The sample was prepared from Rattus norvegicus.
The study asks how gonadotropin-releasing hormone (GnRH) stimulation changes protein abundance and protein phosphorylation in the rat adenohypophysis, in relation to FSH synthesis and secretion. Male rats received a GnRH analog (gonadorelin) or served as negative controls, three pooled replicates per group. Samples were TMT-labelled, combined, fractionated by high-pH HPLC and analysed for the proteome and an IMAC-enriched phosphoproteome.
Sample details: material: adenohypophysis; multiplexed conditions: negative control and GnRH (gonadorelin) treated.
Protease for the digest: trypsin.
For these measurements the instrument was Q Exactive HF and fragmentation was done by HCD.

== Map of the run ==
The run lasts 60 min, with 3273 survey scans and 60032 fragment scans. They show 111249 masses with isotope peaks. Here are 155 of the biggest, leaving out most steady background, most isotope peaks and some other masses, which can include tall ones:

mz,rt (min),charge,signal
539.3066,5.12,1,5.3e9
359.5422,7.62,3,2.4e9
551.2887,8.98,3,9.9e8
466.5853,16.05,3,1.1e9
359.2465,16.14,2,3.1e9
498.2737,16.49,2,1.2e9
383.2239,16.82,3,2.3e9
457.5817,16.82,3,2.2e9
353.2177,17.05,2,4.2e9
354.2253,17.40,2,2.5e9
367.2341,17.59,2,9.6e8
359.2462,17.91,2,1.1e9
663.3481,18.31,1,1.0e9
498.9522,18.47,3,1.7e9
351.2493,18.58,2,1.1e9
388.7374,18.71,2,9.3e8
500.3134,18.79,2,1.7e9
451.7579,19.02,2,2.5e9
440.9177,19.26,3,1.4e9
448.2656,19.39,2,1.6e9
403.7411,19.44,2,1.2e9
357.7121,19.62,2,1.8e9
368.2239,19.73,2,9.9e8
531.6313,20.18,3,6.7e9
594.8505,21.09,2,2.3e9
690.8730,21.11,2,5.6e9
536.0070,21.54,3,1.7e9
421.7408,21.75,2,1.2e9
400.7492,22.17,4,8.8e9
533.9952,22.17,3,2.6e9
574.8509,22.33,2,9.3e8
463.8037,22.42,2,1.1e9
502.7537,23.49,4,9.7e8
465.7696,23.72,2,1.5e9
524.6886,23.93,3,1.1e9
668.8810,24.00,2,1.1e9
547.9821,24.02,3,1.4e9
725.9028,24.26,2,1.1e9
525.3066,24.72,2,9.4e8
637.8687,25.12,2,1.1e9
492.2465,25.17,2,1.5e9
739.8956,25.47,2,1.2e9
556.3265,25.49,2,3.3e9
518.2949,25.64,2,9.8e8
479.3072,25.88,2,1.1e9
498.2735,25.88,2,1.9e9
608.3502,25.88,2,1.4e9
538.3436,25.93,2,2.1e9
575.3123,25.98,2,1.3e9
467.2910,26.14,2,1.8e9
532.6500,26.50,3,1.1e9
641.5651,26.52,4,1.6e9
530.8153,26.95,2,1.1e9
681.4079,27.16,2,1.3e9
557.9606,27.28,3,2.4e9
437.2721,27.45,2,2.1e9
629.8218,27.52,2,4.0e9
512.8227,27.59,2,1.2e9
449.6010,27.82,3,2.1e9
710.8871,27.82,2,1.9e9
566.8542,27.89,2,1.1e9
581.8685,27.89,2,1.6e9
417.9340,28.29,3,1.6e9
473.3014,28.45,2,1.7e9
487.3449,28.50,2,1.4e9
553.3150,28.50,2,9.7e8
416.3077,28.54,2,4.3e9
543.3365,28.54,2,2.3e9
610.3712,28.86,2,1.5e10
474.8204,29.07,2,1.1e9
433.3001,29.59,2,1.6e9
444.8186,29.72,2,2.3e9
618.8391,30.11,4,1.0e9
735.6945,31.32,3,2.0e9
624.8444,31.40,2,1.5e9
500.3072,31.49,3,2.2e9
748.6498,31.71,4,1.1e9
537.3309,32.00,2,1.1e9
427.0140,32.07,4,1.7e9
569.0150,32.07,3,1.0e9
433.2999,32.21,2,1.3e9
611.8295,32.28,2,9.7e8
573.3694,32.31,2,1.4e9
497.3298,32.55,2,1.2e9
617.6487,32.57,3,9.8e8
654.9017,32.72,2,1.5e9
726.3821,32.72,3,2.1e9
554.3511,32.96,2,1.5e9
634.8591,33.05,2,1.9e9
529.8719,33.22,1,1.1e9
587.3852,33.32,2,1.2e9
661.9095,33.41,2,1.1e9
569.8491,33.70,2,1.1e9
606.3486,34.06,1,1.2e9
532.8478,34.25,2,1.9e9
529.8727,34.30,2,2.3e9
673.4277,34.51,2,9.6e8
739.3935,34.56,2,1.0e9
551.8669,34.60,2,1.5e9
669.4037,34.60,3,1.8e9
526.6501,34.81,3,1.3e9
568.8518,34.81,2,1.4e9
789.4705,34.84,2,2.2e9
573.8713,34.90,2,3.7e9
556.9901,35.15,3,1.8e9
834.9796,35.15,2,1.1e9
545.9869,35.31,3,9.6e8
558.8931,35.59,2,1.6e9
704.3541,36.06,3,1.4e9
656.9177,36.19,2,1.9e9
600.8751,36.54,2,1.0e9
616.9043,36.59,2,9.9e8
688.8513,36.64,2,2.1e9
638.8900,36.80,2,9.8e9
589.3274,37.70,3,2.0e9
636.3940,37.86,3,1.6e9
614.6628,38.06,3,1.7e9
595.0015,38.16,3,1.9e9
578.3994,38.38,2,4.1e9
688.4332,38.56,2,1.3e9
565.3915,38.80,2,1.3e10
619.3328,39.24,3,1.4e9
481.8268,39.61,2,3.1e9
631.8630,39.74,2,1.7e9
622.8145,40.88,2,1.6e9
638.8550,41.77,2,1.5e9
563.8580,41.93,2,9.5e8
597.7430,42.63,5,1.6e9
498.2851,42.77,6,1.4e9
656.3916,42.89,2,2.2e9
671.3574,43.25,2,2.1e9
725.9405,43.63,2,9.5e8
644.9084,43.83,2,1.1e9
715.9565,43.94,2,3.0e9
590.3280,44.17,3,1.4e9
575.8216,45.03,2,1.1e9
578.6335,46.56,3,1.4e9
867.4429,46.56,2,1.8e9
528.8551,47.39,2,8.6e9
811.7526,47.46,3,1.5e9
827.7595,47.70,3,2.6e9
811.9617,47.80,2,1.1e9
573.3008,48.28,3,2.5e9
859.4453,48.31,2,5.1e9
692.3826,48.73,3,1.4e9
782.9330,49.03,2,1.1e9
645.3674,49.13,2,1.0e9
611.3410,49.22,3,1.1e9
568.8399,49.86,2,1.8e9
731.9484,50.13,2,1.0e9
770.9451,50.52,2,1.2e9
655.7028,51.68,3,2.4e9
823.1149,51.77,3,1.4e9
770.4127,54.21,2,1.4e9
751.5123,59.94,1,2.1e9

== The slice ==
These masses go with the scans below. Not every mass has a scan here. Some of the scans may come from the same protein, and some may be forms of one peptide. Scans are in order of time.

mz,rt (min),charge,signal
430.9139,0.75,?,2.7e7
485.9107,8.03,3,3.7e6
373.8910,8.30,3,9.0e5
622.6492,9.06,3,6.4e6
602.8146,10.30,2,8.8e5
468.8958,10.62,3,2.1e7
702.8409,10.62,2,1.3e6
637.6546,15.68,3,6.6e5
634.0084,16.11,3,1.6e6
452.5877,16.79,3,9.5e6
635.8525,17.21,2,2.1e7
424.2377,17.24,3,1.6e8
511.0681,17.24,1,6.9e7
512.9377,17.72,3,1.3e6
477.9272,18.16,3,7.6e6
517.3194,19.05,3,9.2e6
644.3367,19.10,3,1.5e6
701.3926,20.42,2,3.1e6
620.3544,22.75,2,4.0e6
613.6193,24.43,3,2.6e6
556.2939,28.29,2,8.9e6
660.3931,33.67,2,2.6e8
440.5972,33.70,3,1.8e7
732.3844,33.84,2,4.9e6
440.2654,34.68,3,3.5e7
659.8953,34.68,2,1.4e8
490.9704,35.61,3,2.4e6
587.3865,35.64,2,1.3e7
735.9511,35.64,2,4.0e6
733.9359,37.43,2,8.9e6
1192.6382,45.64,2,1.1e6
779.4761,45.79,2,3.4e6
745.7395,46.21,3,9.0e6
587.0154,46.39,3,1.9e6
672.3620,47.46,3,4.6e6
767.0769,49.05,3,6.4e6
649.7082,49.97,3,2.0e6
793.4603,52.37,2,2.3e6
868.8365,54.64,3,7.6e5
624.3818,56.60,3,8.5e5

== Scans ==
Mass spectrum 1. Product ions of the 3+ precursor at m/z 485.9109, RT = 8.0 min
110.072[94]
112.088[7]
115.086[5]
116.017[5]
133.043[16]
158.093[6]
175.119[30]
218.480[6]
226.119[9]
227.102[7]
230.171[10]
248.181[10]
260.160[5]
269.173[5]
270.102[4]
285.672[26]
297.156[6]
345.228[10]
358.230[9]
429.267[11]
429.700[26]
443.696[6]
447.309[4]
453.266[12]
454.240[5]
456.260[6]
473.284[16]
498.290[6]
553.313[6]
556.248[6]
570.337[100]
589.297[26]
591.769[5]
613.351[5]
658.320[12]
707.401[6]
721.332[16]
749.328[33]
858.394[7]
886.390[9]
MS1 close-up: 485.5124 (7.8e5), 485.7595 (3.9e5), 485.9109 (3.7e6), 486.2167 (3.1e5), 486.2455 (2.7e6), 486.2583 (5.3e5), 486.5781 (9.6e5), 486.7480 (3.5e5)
Fragment annotation: {"immonium H": 110.07, "immonium R-NH3": 112.09, "immonium C(cam)": 133.04, "y(1)-NH3": 158.09, "y(1)": 175.12, "int(PQ)": 226.12, "whole tag": 230.17, "y(5)^2+": 285.67, "int(PQA)": 297.16, "y(3)": 345.23, "b(1)": 358.23, "b(2)": 429.27, "b(5)^2+": 443.70, "y(4)-NH3": 456.26, "y(4)": 473.28, "y(5)-NH3": 553.31, "b(7)^2+": 556.25, "y(5)": 570.34, "b(3)": 589.30, "b(8)^2+": 591.77, "y(6)": 707.40, "a(4)": 721.33, "b(4)": 749.33, "a(5)": 858.39, "b(5)": 886.39}
Likeliest peptide: [+229.1629]-QAC[+57.0215]C[+57.0215]HPQAVR
Reliability: high
Protein: SNF2 histone linker PHD RING helicase (Shprh, A0A8I6A1C4)

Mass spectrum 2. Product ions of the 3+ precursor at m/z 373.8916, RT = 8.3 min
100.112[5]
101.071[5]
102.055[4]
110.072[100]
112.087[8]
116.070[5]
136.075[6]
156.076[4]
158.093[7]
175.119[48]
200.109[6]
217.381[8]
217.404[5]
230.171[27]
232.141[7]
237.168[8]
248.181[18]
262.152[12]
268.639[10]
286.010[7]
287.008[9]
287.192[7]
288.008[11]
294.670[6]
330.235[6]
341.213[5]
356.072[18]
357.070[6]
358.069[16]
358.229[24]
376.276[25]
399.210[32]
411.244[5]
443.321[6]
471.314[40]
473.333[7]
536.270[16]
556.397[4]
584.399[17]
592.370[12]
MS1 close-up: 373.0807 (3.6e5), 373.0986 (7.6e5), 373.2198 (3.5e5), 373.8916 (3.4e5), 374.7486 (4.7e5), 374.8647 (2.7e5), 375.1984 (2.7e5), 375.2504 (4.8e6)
Fragment annotation: {"immonium H": 110.07, "immonium R-NH3": 112.09, "y(1)-NH3": 158.09, "y(1)": 175.12, "y(3)^2+": 200.11, "whole tag": 230.17, "y(2)": 262.15, "y(4)^2+": 268.64, "b(1)": 287.19, "a(2)": 330.24, "b(2)": 358.23, "y(3)": 399.21, "a(3)": 443.32, "b(3)": 471.31, "y(4)": 536.27, "b(4)": 584.40}
Likeliest peptide: [+229.1629]-GALIHHSR
Reliability: high
Protein: Pericentrin (Pcnt, A0ABK0LT86)

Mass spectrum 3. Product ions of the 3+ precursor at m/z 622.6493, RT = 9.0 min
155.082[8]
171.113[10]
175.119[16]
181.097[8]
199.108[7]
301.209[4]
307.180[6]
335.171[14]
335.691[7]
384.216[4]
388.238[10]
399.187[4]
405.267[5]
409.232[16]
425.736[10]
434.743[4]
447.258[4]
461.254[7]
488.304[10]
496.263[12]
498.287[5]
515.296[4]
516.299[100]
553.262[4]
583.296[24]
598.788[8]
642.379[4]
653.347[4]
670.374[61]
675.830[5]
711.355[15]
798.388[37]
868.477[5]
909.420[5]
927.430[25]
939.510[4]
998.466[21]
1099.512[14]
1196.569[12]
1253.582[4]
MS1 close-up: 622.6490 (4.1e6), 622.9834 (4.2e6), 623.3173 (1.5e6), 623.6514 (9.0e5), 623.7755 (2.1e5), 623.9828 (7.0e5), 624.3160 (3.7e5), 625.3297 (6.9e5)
Fragment annotation: {"int(PG)": 155.08, "int(PT-CO)": 171.11, "y(1)": 175.12, "int(PT-H2O)": 181.10, "int(PT)": 199.11, "b(1)": 301.21, "b(2)": 388.24, "int(PTAE)": 399.19, "y(3)": 409.23, "a(3)": 488.30, "y(4)": 496.26, "b(3)-H2O": 498.29, "b(3)": 516.30, "int(PGPTAE)": 553.26, "y(5)": 583.30, "y(11)^2+": 598.79, "a(5)": 642.38, "b(5)-NH3": 653.35, "b(5)": 670.37, "y(13)^2+": 675.83, "y(6)": 711.36, "y(7)": 798.39, "b(7)": 868.48, "y(8)-H2O": 909.42, "y(8)": 927.43, "b(8)": 939.51, "y(9)": 998.47, "y(10)": 1099.51, "y(11)": 1196.57, "y(12)": 1253.58}
Likeliest peptide: [+229.1629]-ASQPGPTAESQSSPHR
Reliability: high
Protein: Erythrocyte membrane protein band 4.1-like 2 (Epb41l2, A0A0G2K162)

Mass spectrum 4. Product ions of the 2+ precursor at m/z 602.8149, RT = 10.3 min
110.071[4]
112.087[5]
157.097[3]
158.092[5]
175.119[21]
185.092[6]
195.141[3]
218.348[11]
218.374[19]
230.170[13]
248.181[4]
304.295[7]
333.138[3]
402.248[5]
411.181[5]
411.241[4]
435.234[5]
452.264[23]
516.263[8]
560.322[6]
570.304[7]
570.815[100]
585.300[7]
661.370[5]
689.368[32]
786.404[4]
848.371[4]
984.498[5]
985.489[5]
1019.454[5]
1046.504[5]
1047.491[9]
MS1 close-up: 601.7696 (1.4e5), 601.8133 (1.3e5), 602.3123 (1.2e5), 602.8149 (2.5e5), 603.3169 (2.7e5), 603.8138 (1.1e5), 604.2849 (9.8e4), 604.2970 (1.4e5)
Fragment annotation: {"immonium R-NH3": 112.09, "y(1)-NH3": 158.09, "y(1)": 175.12, "whole tag": 230.17, "y(4)-CH4SO": 452.26, "y(4)": 516.26, "b(4)": 560.32, "p-CH4SO^2+": 570.82, "a(5)": 661.37, "b(5)": 689.37, "b(6)": 786.40}
Likeliest peptide: [+229.1629]-GTATEPPM[+15.9949]R
Reliability: high
Protein: CTTNBP2 N-terminal like (Cttnbp2nl, A0ABK0LXY2)

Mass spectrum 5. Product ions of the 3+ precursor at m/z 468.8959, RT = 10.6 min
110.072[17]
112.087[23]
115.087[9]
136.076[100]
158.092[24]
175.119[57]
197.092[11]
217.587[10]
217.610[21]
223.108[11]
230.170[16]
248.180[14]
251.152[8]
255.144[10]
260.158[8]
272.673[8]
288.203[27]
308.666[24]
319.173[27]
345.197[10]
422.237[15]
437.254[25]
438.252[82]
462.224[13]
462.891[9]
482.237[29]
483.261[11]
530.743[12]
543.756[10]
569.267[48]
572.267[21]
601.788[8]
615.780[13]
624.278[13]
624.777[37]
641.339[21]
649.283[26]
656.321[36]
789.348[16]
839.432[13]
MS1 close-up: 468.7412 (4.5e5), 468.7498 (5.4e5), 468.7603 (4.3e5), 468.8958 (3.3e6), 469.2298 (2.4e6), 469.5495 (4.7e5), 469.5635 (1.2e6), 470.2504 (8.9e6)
Fragment annotation: {"immonium R-NH3": 112.09, "immonium Y": 136.08, "y(1)-NH3": 158.09, "y(1)": 175.12, "whole tag": 230.17, "b(2)^2+": 251.15, "b(3)^2+": 308.67, "y(3)": 319.17, "b(1)": 345.20, "b(6)^2+": 462.22, "p-H2O^3+": 462.89, "y(4)": 482.24, "y(9)^2+": 530.74, "b(7)^2+": 543.76, "y(5)": 569.27, "b(8)^2+": 572.27, "b(9)^2+": 615.78, "b(4)-NH3": 656.32, "y(7)": 789.35}
Likeliest peptide: [+229.1629]-DRDGYSYGSR
Reliability: high
Protein: Serine/arginine-rich splicing factor 6 (Srsf6, G3V6S8)

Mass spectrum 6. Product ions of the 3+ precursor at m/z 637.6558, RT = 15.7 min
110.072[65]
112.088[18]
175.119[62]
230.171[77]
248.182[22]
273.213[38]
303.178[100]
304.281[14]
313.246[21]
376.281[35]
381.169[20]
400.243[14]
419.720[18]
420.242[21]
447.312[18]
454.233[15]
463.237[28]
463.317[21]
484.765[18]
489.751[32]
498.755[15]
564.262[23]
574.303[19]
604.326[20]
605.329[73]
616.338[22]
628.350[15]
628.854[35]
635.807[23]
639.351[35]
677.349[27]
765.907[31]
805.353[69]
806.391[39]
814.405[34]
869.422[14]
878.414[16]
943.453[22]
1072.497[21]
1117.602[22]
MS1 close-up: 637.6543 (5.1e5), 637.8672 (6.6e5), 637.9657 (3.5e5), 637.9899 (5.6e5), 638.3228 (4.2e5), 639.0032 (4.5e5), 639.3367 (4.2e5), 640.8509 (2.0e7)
Fragment annotation: {"immonium H": 110.07, "immonium R-NH3": 112.09, "y(1)": 175.12, "whole tag": 230.17, "y(2)": 303.18, "b(1)": 381.17, "b(3)^2+": 420.24, "b(4)^2+": 484.77, "y(4)": 564.26, "y(5)": 677.35, "y(10)^2+": 765.91, "y(6)": 814.41, "y(7)": 943.45, "y(8)": 1072.50}
Likeliest peptide: [+229.1629]-C[+47.9847]TK[+229.1629]EEHLC[+57.0215]TQR
Reliability: fairly high
Protein: Tropomyosin alpha-3 chain (Tpm3, Q63610)

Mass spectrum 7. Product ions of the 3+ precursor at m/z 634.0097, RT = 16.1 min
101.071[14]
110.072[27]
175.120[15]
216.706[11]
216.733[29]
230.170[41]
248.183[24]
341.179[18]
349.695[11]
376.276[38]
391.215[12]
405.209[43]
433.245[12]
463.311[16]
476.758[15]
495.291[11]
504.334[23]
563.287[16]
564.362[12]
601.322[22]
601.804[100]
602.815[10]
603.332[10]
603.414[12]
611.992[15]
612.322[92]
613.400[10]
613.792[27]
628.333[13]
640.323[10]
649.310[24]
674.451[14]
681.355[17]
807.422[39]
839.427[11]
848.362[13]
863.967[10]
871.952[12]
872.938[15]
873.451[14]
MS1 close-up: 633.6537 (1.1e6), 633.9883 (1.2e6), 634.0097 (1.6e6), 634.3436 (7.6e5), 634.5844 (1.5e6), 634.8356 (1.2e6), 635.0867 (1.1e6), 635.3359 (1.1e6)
Fragment annotation: {"immonium Q": 101.07, "immonium H": 110.07, "whole tag": 230.17, "y(1)": 376.28, "y(2)": 504.33, "y(3)": 603.41, "b(8)^2+": 613.79, "p-NH3^3+": 628.33, "b(9)^2+": 649.31, "y(4)": 674.45}
Likeliest peptide: [+229.1629]-HRDEEMAQAVQK[+229.1629]
Reliability: fairly high
Protein: Pericentrin (Pcnt, A0ABK0LT86)

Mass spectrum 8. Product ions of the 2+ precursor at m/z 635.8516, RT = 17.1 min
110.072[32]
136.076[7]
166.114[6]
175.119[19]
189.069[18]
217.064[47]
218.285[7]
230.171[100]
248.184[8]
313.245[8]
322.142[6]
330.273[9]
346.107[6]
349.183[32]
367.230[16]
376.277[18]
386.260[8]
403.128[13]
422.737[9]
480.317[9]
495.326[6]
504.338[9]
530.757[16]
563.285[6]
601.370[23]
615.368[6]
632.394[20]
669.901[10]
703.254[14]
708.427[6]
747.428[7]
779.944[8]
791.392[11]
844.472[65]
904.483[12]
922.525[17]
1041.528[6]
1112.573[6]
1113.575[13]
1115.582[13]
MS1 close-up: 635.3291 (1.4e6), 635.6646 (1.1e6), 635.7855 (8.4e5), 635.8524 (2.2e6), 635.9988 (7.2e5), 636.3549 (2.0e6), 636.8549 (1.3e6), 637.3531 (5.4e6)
Fragment annotation: {"immonium H": 110.07, "y(1)": 175.12, "whole tag": 230.17, "y(3)": 349.18, "b(1)": 367.23, "b(2)": 480.32, "y(5)": 563.29, "b(4)": 708.43, "y(7)": 791.39, "y(8)": 904.48, "b(6)": 922.53}
Likeliest peptide: [+229.1629]-HLVEVDSSR
Reliability: high
Protein: Lamin B2 (Lmnb2, D3ZLC1)

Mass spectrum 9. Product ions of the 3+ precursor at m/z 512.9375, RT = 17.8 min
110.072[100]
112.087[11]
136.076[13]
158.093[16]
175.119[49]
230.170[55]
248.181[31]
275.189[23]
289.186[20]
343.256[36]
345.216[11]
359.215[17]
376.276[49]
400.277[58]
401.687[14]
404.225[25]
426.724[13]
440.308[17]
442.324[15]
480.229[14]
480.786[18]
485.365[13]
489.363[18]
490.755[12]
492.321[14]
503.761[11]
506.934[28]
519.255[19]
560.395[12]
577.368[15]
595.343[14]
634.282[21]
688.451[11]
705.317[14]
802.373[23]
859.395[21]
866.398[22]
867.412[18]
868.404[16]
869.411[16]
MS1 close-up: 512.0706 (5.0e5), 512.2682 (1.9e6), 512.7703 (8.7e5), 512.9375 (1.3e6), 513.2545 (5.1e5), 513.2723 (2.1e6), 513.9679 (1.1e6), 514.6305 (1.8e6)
Fragment annotation: {"immonium H": 110.07, "immonium R-NH3": 112.09, "y(1)-NH3": 158.09, "y(1)": 175.12, "whole tag": 230.17, "b(3)^2+": 289.19, "b(1)": 343.26, "b(5)-H2O^2+": 359.22, "y(8)^2+": 401.69, "y(4)": 404.23, "b(2)": 440.31, "p-H2O^3+": 506.93, "y(5)": 519.26, "b(3)": 577.37, "y(6)": 634.28, "y(7)": 705.32, "y(8)": 802.37, "y(9)": 859.40}
Likeliest peptide: [+229.1629]-LPHTGPADDGATR
Reliability: high
Protein: Plakophilin 4 (Pkp4, F1M2K6)

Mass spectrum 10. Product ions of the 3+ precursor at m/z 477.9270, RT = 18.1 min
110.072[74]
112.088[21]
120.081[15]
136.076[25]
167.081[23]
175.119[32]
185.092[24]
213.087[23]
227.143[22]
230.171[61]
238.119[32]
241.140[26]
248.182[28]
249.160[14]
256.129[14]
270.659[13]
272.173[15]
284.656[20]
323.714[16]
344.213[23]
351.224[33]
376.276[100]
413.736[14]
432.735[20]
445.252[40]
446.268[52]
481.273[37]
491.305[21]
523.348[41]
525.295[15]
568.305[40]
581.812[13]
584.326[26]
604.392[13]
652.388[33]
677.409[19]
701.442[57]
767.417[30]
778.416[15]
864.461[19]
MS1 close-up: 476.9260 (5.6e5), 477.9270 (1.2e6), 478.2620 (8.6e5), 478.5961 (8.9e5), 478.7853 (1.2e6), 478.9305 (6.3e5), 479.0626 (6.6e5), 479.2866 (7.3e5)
Fragment annotation: {"immonium H": 110.07, "immonium F": 120.08, "int(SP-H2O)": 167.08, "int(SP)": 185.09, "int(PD)": 213.09, "whole tag": 230.17, "b(2)^2+": 241.14, "b(3)^2+": 284.66, "b(1)": 344.21, "y(1)": 376.28, "y(5)^2+": 432.74, "b(2)": 481.27, "y(2)": 523.35, "b(3)": 568.31, "y(3)": 652.39, "y(4)": 767.42, "y(5)": 864.46}
Likeliest peptide: [+229.1629]-NHSPDEFK[+229.1629]
Reliability: high
Protein: Enoyl-[acyl-carrier-protein] reductase, mitochondrial (Mecr, Q9Z311)

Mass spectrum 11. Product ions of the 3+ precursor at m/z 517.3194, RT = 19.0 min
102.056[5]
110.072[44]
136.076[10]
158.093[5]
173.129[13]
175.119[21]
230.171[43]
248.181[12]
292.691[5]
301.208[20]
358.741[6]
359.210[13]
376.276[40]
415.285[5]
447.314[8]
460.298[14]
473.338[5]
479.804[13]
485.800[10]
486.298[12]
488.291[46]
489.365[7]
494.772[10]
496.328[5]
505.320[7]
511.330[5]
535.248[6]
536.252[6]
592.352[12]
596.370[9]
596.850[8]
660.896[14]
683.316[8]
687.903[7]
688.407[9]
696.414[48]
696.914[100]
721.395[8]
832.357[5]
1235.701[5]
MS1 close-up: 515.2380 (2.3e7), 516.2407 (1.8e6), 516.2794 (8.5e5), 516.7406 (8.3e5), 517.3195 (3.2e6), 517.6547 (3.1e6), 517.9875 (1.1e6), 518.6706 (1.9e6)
Fragment annotation: {"immonium E": 102.06, "whole tag": 230.17, "b(2)^2+": 358.74, "b(1)": 359.21, "y(1)": 376.28, "b(3)^2+": 415.29, "b(4)^2+": 479.80, "y(2)-NH3": 488.29, "y(2)": 505.32, "y(3)": 592.35, "y(6)^2+": 596.37, "y(4)": 721.40}
Likeliest peptide: [+229.1629]-EK[+229.1629]IESEK[+229.1629]
Reliability: low
Could also be: [+229.1629]-EK[+229.1629]LESEK[+229.1629] (very low)
Protein: UV excision repair protein RAD23 homolog B (Rad23b, Q4KMA2) (or a close relative)

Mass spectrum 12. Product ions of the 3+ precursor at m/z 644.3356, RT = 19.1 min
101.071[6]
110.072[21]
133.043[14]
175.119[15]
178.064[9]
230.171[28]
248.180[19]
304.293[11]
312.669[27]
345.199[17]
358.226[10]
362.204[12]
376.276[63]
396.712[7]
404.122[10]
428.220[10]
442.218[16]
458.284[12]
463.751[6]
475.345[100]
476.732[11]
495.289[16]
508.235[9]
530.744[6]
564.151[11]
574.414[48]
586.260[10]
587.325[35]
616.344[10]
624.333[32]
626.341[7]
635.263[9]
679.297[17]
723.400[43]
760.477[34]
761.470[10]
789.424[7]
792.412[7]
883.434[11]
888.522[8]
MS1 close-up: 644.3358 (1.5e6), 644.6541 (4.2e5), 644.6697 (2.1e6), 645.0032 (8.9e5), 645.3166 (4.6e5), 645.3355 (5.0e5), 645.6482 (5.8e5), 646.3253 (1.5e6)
Fragment annotation: {"immonium Q": 101.07, "immonium H": 110.07, "immonium C(cam)": 133.04, "whole tag": 230.17, "b(3)^2+": 312.67, "b(1)": 358.23, "b(4)^2+": 362.20, "y(1)": 376.28, "int(C[+57.0215]QD)": 404.12, "b(5)^2+": 442.22, "y(2)": 475.35, "b(2)": 495.29, "int(C[+57.0215]C[+57.0215]QD)": 564.15, "y(3)": 574.41, "b(7)^2+": 586.26, "b(3)": 624.33, "b(8)-NH3^2+": 635.26, "b(9)^2+": 679.30, "b(4)": 723.40, "y(5)": 760.48, "b(5)": 883.43}
Likeliest peptide: [+229.1629]-QHEVC[+57.0215]C[+57.0215]QDAVVK[+229.1629]
Reliability: high
Protein: SNF2 histone linker PHD RING helicase (Shprh, A0A8I6A1C4)

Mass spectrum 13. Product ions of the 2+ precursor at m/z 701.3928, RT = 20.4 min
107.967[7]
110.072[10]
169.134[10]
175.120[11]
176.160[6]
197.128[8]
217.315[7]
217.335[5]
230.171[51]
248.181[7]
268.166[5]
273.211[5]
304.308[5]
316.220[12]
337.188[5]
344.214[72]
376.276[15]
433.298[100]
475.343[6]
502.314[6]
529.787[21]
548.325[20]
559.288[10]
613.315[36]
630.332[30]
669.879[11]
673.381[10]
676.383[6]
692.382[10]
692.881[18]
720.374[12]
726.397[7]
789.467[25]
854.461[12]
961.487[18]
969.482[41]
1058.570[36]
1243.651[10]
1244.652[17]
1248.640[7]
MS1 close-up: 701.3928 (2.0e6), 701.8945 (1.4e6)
Fragment annotation: {"whole tag": 230.17, "a(1)": 316.22, "b(1)": 344.21, "y(1)": 376.28, "y(2)": 433.30, "y(8)^2+": 529.79, "y(3)": 548.33, "b(4)": 613.32, "y(4)": 676.38, "p-H2O^2+": 692.38, "p-NH3^2+": 692.88, "b(5)": 726.40, "y(5)": 789.47, "b(6)": 854.46, "b(7)": 969.48, "y(8)": 1058.57}
Likeliest peptide: [+229.1629]-NPGDLQN[+0.9840]GK[+229.1629]
Reliability: high
Protein: C4b-binding protein alpha chain (C4bpa, Q63514)

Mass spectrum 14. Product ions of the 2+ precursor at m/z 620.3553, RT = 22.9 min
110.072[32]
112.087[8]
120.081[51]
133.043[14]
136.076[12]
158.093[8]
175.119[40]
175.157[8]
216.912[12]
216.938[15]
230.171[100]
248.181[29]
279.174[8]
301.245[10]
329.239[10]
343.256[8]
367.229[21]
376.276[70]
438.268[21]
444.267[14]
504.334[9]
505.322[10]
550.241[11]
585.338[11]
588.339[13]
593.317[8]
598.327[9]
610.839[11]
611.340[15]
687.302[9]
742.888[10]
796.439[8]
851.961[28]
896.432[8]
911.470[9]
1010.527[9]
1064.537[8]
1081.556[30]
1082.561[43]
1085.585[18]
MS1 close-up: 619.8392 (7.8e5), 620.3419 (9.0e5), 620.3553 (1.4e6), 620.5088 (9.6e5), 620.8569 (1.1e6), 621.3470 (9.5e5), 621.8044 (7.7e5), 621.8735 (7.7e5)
Fragment annotation: {"immonium Y": 136.08, "whole tag": 230.17, "a(1)": 301.25, "b(1)": 329.24, "y(1)": 376.28, "b(2)": 444.27, "y(3)": 504.33, "y(5)": 796.44, "y(6)": 911.47}
Likeliest peptide: [+229.1629]-VDEYGAK[+229.1629]
Reliability: high
Protein: General transcription and DNA repair factor IIH helicase/translocase subunit XPB (Ercc3, Q4G005)

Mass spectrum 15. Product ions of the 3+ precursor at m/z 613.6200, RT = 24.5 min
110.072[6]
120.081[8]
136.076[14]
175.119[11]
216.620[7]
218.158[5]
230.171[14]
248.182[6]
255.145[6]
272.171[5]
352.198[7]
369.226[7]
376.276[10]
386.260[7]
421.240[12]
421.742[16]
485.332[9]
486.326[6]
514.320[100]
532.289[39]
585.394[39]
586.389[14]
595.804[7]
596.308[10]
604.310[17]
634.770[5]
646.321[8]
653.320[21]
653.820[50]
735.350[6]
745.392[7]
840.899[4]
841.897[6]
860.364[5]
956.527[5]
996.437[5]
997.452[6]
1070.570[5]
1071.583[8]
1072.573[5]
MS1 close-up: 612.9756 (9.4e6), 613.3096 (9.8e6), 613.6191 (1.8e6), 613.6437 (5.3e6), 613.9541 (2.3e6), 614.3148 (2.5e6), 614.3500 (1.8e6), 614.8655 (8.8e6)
Fragment annotation: {"y(1)": 175.12, "whole tag": 230.17, "b(4)": 646.32, "b(5)": 745.39}
Likeliest peptide: [+229.1629]-AGC[+57.0215]QVVAPSDMM[+15.9949]DGR
Reliability: very low
Could also be: [+229.1629]-AGC[+57.0215]QVVAPSDM[+15.9949]MDGR (very low)
Protein: Delta-aminolevulinic acid dehydratase (Alad, P06214), if the peptide is right

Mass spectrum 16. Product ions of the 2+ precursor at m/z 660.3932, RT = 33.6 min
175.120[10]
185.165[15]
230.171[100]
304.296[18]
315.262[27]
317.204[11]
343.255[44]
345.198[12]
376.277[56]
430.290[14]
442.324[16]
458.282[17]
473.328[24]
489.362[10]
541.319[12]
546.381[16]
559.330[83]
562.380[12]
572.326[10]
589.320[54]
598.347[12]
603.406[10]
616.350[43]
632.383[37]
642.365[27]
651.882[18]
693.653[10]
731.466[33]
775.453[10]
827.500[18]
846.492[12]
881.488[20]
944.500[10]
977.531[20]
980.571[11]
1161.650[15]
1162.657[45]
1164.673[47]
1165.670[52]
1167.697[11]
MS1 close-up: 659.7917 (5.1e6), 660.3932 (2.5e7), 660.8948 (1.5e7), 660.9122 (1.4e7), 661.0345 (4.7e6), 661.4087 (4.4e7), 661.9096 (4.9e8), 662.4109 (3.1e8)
Fragment annotation: {"whole tag": 230.17, "a(1)": 315.26, "b(1)": 343.26, "y(1)": 376.28, "y(2)": 489.36, "b(3)": 589.32, "y(3)": 603.41, "p-NH3^2+": 651.88, "y(4)": 731.47, "y(5)": 846.49, "y(6)": 977.53}
Likeliest peptide: [+229.1629]-LMDQNLK[+229.1629]
Reliability: high
Protein: Tropomyosin alpha-3 chain (Tpm3, Q63610)

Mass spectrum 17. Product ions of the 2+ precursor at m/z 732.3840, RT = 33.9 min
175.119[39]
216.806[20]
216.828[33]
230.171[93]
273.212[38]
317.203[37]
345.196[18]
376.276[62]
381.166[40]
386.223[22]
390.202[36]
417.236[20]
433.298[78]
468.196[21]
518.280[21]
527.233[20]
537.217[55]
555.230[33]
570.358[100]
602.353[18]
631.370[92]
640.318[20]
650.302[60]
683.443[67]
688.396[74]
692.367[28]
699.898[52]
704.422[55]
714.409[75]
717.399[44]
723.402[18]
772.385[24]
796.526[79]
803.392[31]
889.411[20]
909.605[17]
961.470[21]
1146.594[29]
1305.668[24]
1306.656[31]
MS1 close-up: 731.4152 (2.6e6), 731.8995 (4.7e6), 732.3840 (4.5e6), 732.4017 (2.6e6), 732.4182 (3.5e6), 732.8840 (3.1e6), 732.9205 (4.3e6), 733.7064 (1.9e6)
Fragment annotation: {"y(1)": 175.12, "whole tag": 230.17, "b(1)": 390.20, "y(6)": 692.37, "b(5)": 772.39, "y(9)": 961.47}
Likeliest peptide: [+229.1629]-C[+57.0215]LGPDFTPATR
Reliability: fairly high
Protein: Neuroglobin (Ngb, Q99JA8)

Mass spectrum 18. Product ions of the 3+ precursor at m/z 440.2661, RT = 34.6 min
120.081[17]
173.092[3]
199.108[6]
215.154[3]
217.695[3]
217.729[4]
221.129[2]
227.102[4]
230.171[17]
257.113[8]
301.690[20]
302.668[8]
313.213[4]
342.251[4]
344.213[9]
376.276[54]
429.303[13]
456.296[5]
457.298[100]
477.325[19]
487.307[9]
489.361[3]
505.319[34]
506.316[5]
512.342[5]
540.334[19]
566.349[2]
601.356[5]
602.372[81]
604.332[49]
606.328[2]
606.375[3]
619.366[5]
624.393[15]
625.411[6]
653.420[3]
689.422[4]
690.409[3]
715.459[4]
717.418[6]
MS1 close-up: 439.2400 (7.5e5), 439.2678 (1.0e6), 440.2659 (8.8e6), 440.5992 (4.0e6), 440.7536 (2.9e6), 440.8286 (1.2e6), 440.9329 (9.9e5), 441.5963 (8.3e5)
Fragment annotation: {"int(PE-CO)": 199.11, "int(PE)": 227.10, "whole tag": 230.17, "y(3)^2+": 301.69, "b(2)": 344.21, "y(1)": 376.28, "a(3)": 429.30, "b(3)": 457.30, "y(2)-H2O": 487.31, "y(2)": 505.32, "b(4)-CH4SO": 540.33, "y(3)": 602.37, "b(4)": 604.33, "b(5)-CH4SO": 653.42, "a(5)": 689.42, "y(4)": 715.46, "b(5)": 717.42}
Likeliest peptide: [+229.1629]-GGIM[+15.9949]LPEK[+229.1629]
Reliability: high
Protein: 10 kDa heat shock protein, mitochondrial (Hspe1, P26772)

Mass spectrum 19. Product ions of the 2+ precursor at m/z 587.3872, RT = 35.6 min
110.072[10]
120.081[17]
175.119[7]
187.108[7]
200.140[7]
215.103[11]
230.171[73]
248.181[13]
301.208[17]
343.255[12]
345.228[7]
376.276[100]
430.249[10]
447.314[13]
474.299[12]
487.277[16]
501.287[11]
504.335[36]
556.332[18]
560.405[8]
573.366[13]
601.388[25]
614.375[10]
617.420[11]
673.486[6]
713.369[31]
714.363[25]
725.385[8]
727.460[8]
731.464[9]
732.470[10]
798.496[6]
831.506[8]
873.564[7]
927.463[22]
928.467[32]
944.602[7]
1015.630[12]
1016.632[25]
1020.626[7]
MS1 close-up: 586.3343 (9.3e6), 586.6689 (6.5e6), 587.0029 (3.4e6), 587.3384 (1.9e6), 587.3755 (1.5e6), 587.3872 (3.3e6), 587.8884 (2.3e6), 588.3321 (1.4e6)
Fragment annotation: {"whole tag": 230.17, "b(1)": 301.21, "y(1)": 376.28, "y(2)": 447.31, "b(3)": 501.29, "y(3)": 560.41, "b(4)": 614.38, "y(4)": 673.49, "b(5)": 727.46, "b(6)": 798.50, "y(6)": 873.56}
Likeliest peptide: [+229.1629]-AAELLAK[+229.1629]
Reliability: high
Protein: E3 ubiquitin-protein ligase listerin (Ltn1, F1M9Q3)
Another precursor seems to contribute: [+229.1629]-AEGPEVDVNLQK[+229.1629], 3+, precursor 586.34. Ions: b(2) 430.25, b(3) 487.28, y(2) 504.34, y(3) 617.42, b(5) 713.37, y(4) 731.46, b(7) 927.46

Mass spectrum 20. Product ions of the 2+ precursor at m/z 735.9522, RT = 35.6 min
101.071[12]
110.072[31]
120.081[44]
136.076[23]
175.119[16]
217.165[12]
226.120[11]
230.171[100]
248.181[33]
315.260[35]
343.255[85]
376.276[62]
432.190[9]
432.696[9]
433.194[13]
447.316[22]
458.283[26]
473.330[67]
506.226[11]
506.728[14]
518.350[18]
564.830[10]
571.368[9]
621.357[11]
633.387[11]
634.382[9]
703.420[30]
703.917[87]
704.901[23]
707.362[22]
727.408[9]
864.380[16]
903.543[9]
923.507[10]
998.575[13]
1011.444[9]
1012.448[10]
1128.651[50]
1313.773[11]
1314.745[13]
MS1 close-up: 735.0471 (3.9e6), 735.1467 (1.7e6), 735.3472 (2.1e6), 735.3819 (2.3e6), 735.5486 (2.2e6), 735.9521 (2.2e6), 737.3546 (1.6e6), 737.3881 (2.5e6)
Fragment annotation: {"immonium Q": 101.07, "whole tag": 230.17, "a(1)": 315.26, "b(1)": 343.26, "y(1)": 376.28, "y(2)": 473.33, "y(8)^2+": 564.83, "y(4)": 703.42, "y(6)": 903.54, "b(7)": 998.58, "y(8)": 1128.65}
Likeliest peptide: [+229.1629]-LPQSITEPK[+229.1629]
Reliability: high
Protein: E3 ubiquitin-protein ligase listerin (Ltn1, F1M9Q3)

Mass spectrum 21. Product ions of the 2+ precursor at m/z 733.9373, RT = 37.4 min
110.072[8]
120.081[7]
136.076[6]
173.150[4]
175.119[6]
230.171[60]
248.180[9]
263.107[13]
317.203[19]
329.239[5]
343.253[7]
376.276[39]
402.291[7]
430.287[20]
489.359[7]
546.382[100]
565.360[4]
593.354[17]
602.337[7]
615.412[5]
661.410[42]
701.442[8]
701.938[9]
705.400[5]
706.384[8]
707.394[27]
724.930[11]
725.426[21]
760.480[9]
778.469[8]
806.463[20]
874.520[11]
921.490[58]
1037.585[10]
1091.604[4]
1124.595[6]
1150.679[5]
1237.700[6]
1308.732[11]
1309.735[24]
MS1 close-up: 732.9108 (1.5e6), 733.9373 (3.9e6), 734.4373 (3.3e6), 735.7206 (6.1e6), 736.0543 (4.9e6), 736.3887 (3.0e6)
Fragment annotation: {"immonium Y": 136.08, "whole tag": 230.17, "b(1)": 343.25, "y(1)": 376.28, "a(2)": 402.29, "b(2)": 430.29, "a(3)": 565.36, "b(3)": 593.35, "y(3)": 661.41, "b(4)": 707.39, "p-H2O^2+": 724.93, "p-NH3^2+": 725.43, "y(4)": 760.48, "a(5)": 778.47, "b(5)": 806.46, "y(5)": 874.52, "y(6)": 1037.59, "b(7)": 1091.60}
Likeliest peptide: [+229.1629]-LSYNVREK[+229.1629]
Reliability: fairly high
Protein: Serine/arginine-rich splicing factor 6 (Srsf6, G3V6S8)

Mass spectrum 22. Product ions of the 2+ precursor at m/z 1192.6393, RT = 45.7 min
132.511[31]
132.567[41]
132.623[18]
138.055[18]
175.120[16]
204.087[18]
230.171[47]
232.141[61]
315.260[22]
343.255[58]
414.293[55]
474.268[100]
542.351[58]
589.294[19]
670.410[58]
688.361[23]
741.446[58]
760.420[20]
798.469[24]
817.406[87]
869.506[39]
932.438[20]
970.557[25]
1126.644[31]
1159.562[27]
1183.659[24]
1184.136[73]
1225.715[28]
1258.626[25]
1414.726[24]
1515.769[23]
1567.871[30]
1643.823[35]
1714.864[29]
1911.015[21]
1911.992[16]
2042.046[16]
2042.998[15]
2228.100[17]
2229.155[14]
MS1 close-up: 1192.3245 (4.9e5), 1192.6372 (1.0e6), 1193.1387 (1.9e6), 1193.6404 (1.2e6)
Fragment annotation: {"y(1)": 175.12, "whole tag": 230.17, "y(2)": 232.14, "a(1)": 315.26, "b(1)": 343.26, "b(2)": 414.29, "y(4)": 474.27, "b(3)": 542.35, "y(5)": 589.29, "b(4)": 670.41, "y(6)": 688.36, "b(5)": 741.45, "b(6)": 798.47, "y(7)": 817.41, "b(7)": 869.51, "y(8)": 932.44, "b(8)": 970.56, "b(10)": 1126.64, "y(10)": 1159.56, "p-NH3^2+": 1184.14, "b(11)": 1225.72, "y(11)": 1258.63, "y(13)": 1414.73, "y(14)": 1515.77, "b(14)": 1567.87, "y(16)": 1643.82, "y(17)": 1714.86, "b(17)": 1911.02}
Likeliest peptide: [+229.1629]-LAQQAGATGVVNIDEVDLEGR
Reliability: high
Protein: Lamin B2 (Lmnb2, D3ZLC1)

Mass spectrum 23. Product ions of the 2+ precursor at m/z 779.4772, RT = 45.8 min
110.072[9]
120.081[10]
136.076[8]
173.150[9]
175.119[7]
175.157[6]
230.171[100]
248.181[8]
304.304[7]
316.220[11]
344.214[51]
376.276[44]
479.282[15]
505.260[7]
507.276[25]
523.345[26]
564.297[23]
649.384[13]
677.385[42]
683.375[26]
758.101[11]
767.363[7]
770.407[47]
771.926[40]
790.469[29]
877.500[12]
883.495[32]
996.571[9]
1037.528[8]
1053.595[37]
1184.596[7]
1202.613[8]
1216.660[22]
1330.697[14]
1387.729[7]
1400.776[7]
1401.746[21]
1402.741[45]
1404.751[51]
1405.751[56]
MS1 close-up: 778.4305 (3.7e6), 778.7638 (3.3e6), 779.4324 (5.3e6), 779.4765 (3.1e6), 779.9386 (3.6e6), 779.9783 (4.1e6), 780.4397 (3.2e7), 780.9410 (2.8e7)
Fragment annotation: {"immonium H": 110.07, "immonium F": 120.08, "whole tag": 230.17, "y(1)": 376.28, "y(2)": 523.35}
Likeliest peptide: [+229.1629]-HELAEIIFK[+229.1629]
Reliability: very low
Protein: Small ribosomal subunit protein uS17m (Mrps17, A6J0Q4), if the peptide is right
Another precursor seems to contribute: [+229.1629]-NYGLLSC[+57.0215]FK[+229.1629], 2+, precursor 780.44. Ions: b(2) 507.28, b(3) 564.30, b(4) 677.39, y(3) 683.38, y(4) 770.41, b(5) 790.47, b(6) 877.50, y(5) 883.50, y(6) 996.57, b(7) 1037.53, y(7) 1053.60, b(8) 1184.60, y(8) 1216.66

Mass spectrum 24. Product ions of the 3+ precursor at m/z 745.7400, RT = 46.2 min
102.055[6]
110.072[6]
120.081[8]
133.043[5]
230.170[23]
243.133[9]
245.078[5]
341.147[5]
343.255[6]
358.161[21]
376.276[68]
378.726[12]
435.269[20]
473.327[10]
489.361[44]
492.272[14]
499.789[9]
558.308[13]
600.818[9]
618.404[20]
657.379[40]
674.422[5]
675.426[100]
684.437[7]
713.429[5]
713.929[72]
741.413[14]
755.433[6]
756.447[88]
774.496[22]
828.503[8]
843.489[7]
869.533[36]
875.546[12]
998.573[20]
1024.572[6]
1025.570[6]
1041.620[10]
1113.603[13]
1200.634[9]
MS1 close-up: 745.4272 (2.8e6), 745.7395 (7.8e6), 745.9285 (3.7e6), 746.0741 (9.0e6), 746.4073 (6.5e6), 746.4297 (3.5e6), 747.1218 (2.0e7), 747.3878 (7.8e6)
Fragment annotation: {"immonium E": 102.06, "immonium C(cam)": 133.04, "whole tag": 230.17, "int(LE)": 243.13, "int(ED)": 245.08, "int(LED)": 358.16, "y(1)": 376.28, "y(2)": 489.36, "b(3)": 558.31, "y(3)": 618.40, "b(4)": 657.38, "y(4)": 675.43, "b(5)": 756.45, "y(5)": 774.50, "b(6)": 869.53, "y(6)": 875.55, "b(7)": 998.57, "b(8)": 1113.60, "b(9)": 1200.63}
Likeliest peptide: [+229.1629]-NVDVVLEDSC[+57.0215]TVGEIK[+229.1629]
Reliability: high
Protein: FAS-associated factor 1 (Faf1, Q924K2)

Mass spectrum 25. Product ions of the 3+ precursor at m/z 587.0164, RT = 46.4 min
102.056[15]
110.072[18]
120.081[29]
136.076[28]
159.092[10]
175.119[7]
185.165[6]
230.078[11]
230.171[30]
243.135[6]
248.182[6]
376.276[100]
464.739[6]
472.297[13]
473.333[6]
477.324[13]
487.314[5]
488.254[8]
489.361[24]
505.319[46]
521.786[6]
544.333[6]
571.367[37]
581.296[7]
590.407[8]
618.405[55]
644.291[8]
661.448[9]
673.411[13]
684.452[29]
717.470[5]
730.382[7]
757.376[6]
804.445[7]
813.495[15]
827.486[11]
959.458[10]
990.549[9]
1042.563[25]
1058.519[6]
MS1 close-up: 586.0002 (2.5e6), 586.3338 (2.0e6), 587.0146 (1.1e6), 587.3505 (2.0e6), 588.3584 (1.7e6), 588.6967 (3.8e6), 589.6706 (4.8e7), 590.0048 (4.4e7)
Fragment annotation: {"immonium E": 102.06, "int(ND)": 230.08, "whole tag": 230.17, "int(LE)": 243.14, "y(1)": 376.28, "b(2)": 472.30, "y(2)": 505.32, "b(3)": 571.37, "y(3)": 618.41, "b(4)": 684.45, "y(4)": 717.47, "b(5)": 813.50, "b(7)": 1042.56}
Likeliest peptide: [+229.1629]-EIVLENDVLEK[+229.1629]
Reliability: high
Protein: E3 ubiquitin-protein ligase listerin (Ltn1, F1M9Q3)

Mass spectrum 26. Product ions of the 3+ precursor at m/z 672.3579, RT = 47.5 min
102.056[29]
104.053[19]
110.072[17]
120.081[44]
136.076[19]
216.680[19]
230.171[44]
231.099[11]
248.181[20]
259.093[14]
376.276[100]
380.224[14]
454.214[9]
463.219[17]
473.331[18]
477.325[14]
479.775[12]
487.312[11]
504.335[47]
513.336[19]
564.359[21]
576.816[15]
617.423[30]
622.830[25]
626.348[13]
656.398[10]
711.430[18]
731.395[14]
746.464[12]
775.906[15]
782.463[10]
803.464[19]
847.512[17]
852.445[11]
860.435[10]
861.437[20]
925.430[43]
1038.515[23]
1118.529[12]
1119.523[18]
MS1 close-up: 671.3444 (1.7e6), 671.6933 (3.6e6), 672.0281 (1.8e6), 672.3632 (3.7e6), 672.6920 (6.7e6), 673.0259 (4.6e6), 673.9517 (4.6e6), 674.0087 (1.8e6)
Fragment annotation: {"immonium E": 102.06, "immonium M": 104.05, "immonium F": 120.08, "whole tag": 230.17, "y(1)": 376.28, "y(2)": 477.33, "y(3)": 564.36, "y(4)": 711.43, "b(5)": 731.40, "y(5)": 782.46, "b(6)": 860.44, "b(6) isotope": 861.44, "b(8)": 1118.53, "b(8) isotope": 1119.52}
Likeliest peptide: [+229.1629]-LAGMEEEELAFSTK[+229.1629] via the M+2 peak
Reliability: fairly high
Protein: General transcription and DNA repair factor IIH helicase/translocase subunit XPB (Ercc3, Q4G005)

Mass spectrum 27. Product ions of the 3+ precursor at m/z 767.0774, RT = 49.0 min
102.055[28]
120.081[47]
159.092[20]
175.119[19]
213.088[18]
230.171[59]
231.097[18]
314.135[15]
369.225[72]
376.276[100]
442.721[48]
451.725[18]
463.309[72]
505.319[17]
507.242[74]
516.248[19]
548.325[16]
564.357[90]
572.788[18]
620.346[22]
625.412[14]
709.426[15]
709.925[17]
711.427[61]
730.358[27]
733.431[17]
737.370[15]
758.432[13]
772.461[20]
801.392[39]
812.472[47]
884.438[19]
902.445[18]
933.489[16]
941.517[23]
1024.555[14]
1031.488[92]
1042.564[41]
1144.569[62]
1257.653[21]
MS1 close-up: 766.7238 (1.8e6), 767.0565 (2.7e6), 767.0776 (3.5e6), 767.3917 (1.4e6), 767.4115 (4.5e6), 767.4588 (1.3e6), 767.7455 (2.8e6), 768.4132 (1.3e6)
Fragment annotation: {"immonium E": 102.06, "immonium F": 120.08, "int(TE-H2O)": 213.09, "whole tag": 230.17, "int(TE)": 231.10, "y(1)": 376.28, "y(2)": 463.31, "y(3)": 564.36, "y(4)": 711.43, "b(5)": 730.36, "b(6)": 801.39, "y(5)": 812.47, "b(7)-H2O": 884.44, "b(7)": 902.45, "y(6)": 941.52, "y(7)-H2O": 1024.56, "b(8)": 1031.49, "y(7)": 1042.56, "b(9)": 1144.57, "b(10)": 1257.65}
Likeliest peptide: [+229.1629]-NAEGEATELITETFTSK[+229.1629]
Reliability: high
Protein: General transcription and DNA repair factor IIH helicase/translocase subunit XPB (Ercc3, Q4G005)

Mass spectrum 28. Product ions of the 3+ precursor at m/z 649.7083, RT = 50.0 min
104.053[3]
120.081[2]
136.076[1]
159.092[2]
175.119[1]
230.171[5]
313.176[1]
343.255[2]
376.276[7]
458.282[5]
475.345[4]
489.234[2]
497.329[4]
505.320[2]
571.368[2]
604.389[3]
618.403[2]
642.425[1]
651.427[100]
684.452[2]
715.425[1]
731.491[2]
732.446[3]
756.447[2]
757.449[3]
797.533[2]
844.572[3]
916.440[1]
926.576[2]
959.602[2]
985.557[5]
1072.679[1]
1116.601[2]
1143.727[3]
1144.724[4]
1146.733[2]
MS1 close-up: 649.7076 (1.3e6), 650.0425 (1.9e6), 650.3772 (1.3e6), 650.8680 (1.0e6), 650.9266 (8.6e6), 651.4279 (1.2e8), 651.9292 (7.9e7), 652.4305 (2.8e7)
Fragment annotation: {"immonium M": 104.05, "immonium Y": 136.08, "whole tag": 230.17, "y(1)": 376.28, "y(2)": 475.35, "b(3)": 497.33, "y(3)": 604.39, "y(4)-NH3": 715.43, "y(4)": 732.45, "b(5)": 757.45, "b(7)": 985.56, "b(8)": 1116.60}
Likeliest peptide: [+229.1629]-PGLPYLDMVQEVK[+229.1629]
Reliability: high
Protein: Delta-aminolevulinic acid dehydratase (Alad, P06214)

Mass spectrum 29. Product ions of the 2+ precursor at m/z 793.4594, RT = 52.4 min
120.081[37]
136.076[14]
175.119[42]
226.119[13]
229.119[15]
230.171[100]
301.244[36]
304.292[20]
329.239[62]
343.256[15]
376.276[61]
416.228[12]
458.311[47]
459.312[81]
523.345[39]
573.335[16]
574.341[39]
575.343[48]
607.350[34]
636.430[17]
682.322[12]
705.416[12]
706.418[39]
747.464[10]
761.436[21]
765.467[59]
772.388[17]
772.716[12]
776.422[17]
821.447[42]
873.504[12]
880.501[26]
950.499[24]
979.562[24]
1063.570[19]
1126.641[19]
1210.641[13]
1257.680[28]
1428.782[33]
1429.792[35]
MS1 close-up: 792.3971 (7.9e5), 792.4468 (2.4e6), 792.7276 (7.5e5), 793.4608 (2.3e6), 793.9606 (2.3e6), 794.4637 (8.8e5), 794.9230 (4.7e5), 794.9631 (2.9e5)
Fragment annotation: {"immonium F": 120.08, "whole tag": 230.17, "a(1)": 301.24, "b(1)": 329.24, "y(1)": 376.28, "y(2)": 523.35, "b(3)": 607.35, "y(3)": 636.43, "b(4)": 706.42, "y(4)-H2O": 747.46, "y(4)": 765.47, "b(5)": 821.45, "y(5)": 880.50, "b(6)": 950.50, "y(6)": 979.56, "b(7)": 1063.57, "y(7)": 1126.64, "b(8)": 1210.64, "y(8)": 1257.68}
Likeliest peptide: [+229.1629]-VMFVDEIFK[+229.1629]
Reliability: high
Protein: E3 ubiquitin-protein ligase UHRF (Uhrf2, A0ABK0LZ93)

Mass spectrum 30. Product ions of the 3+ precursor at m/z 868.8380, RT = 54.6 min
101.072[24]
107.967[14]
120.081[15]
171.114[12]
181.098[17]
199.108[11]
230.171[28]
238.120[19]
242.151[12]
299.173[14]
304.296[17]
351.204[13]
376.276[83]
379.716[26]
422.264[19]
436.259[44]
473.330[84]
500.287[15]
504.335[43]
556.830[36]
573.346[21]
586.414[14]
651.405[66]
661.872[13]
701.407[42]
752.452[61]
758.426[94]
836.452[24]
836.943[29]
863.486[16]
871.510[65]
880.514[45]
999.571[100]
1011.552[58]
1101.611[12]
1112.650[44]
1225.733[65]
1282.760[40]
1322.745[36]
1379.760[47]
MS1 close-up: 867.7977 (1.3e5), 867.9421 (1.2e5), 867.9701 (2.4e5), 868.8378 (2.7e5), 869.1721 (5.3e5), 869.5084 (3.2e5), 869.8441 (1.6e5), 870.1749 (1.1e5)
Fragment annotation: {"immonium Q": 101.07, "immonium F": 120.08, "int(GI)": 171.11, "int(PT-H2O)": 181.10, "int(PT)": 199.11, "whole tag": 230.17, "int(LQ)": 242.15, "int(LQG)": 299.17, "y(1)": 376.28, "y(2)": 504.34, "b(3)": 573.35, "y(3)": 651.41, "y(9)^2+": 661.87, "b(4)": 701.41, "y(4)": 752.45, "b(5)": 758.43, "y(5)-NH3": 863.49, "b(6)": 871.51, "y(5)": 880.51, "b(7)": 999.57, "y(6)": 1011.55, "b(8)": 1112.65, "b(9)": 1225.73, "b(10)": 1282.76, "y(9)": 1322.75, "y(10)": 1379.76}
Likeliest peptide: [+229.1629]-ETLQGIQILGPTLMQTFQK[+229.1629]
Reliability: high
Protein: Transmembrane protein 130 (Tmem130, A0ABK0M060)

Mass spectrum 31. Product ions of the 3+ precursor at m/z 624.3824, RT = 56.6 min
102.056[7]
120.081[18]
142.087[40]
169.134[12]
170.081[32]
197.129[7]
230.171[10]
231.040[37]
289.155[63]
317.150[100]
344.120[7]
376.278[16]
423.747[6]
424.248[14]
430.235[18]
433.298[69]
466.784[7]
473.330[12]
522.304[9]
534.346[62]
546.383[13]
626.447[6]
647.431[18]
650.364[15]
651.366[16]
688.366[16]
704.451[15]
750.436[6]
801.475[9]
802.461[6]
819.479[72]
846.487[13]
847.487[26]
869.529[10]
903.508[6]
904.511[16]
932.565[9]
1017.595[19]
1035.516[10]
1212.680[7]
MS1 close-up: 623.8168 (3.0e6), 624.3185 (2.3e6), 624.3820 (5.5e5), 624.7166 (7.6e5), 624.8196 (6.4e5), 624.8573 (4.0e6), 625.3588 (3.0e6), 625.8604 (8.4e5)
Fragment annotation: {"immonium E": 102.06, "whole tag": 230.17, "y(1)": 376.28, "y(2)": 433.30, "y(3)": 546.38, "b(4)": 626.45, "b(6)": 869.53, "b(9)": 1212.68}
Likeliest peptide: [+229.1629]-LLGLNELDDLLGK[+229.1629]
Reliability: fairly high
Protein: Plakophilin 4 (Pkp4, F1M2K6)

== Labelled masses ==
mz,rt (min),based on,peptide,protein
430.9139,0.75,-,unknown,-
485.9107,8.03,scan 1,[+229.1629]-QAC[+57.0215]C[+57.0215]HPQAVR,Shprh
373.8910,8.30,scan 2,[+229.1629]-GALIHHSR,Pcnt
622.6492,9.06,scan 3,[+229.1629]-ASQPGPTAESQSSPHR,Epb41l2
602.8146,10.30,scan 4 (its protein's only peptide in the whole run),[+229.1629]-GTATEPPM[+15.9949]R,Cttnbp2nl (rests on one peptide)
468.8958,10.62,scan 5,[+229.1629]-DRDGYSYGSR,Srsf6
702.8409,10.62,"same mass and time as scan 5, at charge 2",[+229.1629]-DRDGYSYGSR,Srsf6
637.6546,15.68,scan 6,[+229.1629]-C[+47.9847]TK[+229.1629]EEHLC[+57.0215]TQR,Tpm3
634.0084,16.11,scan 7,[+229.1629]-HRDEEMAQAVQK[+229.1629],Pcnt
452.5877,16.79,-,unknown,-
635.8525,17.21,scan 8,[+229.1629]-HLVEVDSSR,Lmnb2
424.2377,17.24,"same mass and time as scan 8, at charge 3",[+229.1629]-HLVEVDSSR,Lmnb2
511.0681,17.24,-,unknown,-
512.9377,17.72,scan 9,[+229.1629]-LPHTGPADDGATR,Pkp4
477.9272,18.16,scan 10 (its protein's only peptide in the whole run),[+229.1629]-NHSPDEFK[+229.1629],Mecr (rests on one peptide)
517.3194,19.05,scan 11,[+229.1629]-EK[+229.1629]IESEK[+229.1629] (I or L uncertain),Rad23b (or a close relative)
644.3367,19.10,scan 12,[+229.1629]-QHEVC[+57.0215]C[+57.0215]QDAVVK[+229.1629],Shprh
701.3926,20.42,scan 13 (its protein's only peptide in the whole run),[+229.1629]-NPGDLQN[+0.9840]GK[+229.1629],C4bpa (rests on one peptide)
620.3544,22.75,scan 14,[+229.1629]-VDEYGAK[+229.1629],Ercc3
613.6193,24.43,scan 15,[+229.1629]-AGC[+57.0215]QVVAPSDMM[+15.9949]DGR (only a guess),"Alad, if the peptide is right"
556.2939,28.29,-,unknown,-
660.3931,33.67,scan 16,[+229.1629]-LMDQNLK[+229.1629],Tpm3
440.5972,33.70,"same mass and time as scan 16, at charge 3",[+229.1629]-LMDQNLK[+229.1629],Tpm3
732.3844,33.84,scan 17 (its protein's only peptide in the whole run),[+229.1629]-C[+57.0215]LGPDFTPATR,Ngb (rests on one peptide)
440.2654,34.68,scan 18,[+229.1629]-GGIM[+15.9949]LPEK[+229.1629],Hspe1
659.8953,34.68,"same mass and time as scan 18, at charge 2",[+229.1629]-GGIM[+15.9949]LPEK[+229.1629],Hspe1
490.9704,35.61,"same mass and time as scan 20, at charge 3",[+229.1629]-LPQSITEPK[+229.1629],Ltn1
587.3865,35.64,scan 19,[+229.1629]-AAELLAK[+229.1629],Ltn1
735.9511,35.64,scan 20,[+229.1629]-LPQSITEPK[+229.1629],Ltn1
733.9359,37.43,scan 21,[+229.1629]-LSYNVREK[+229.1629],Srsf6
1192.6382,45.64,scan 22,[+229.1629]-LAQQAGATGVVNIDEVDLEGR,Lmnb2
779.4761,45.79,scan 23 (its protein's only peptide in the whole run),[+229.1629]-HELAEIIFK[+229.1629] (only a guess),"Mrps17, if the peptide is right (rests on one peptide)"
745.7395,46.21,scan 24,[+229.1629]-NVDVVLEDSC[+57.0215]TVGEIK[+229.1629],Faf1
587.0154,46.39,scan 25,[+229.1629]-EIVLENDVLEK[+229.1629],Ltn1
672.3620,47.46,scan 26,[+229.1629]-LAGMEEEELAFSTK[+229.1629] via the M+2 peak,Ercc3
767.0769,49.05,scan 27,[+229.1629]-NAEGEATELITETFTSK[+229.1629],Ercc3
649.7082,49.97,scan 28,[+229.1629]-PGLPYLDMVQEVK[+229.1629],Alad
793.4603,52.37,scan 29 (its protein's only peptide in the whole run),[+229.1629]-VMFVDEIFK[+229.1629],Uhrf2 (rests on one peptide)
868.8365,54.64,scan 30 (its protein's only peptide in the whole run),[+229.1629]-ETLQGIQILGPTLMQTFQK[+229.1629],Tmem130 (rests on one peptide)
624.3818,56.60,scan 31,[+229.1629]-LLGLNELDDLLGK[+229.1629],Pkp4

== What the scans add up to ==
- Scans 1 and 12: 2 peptides of SNF2 histone linker PHD RING helicase (Shprh, A0A8I6A1C4). These scans cover residues 1068-1079 and 1110-1119 of its 1814 residues.
- Scans 2 and 7: 2 peptides of Pericentrin (Pcnt, A0ABK0LT86). These scans cover residues 1076-1087 and 2809-2816 of its 2921 residues.
- Scans 5 and 21: 2 peptides of Serine/arginine-rich splicing factor 6 (Srsf6, G3V6S8). These scans cover residues 9-16 and 76-85 of its 339 residues.
- Scans 6 and 16: 2 peptides of Tropomyosin alpha-3 chain (Tpm3, Q63610). These scans cover residues 163-169 and 226-236 of its 248 residues.
- Scans 8 and 22: 2 peptides of Lamin B2 (Lmnb2, D3ZLC1). These scans cover residues 236-244 and 460-480 of its 640 residues.
- Scans 9 and 31: 2 peptides of Plakophilin 4 (Pkp4, F1M2K6). These scans cover residues 452-464 and 717-729 of its 1146 residues.
- Scans 14, 26 and 27: 3 peptides of General transcription and DNA repair factor IIH helicase/translocase subunit XPB (Ercc3, Q4G005). These scans cover residues 53-59, 201-217 and 693-706 of its 782 residues.
- Scans 19, 20 and 25: 3 peptides of E3 ubiquitin-protein ligase listerin (Ltn1, F1M9Q3). These scans cover residues 52-58, 401-409 and 1047-1057 of its 1798 residues.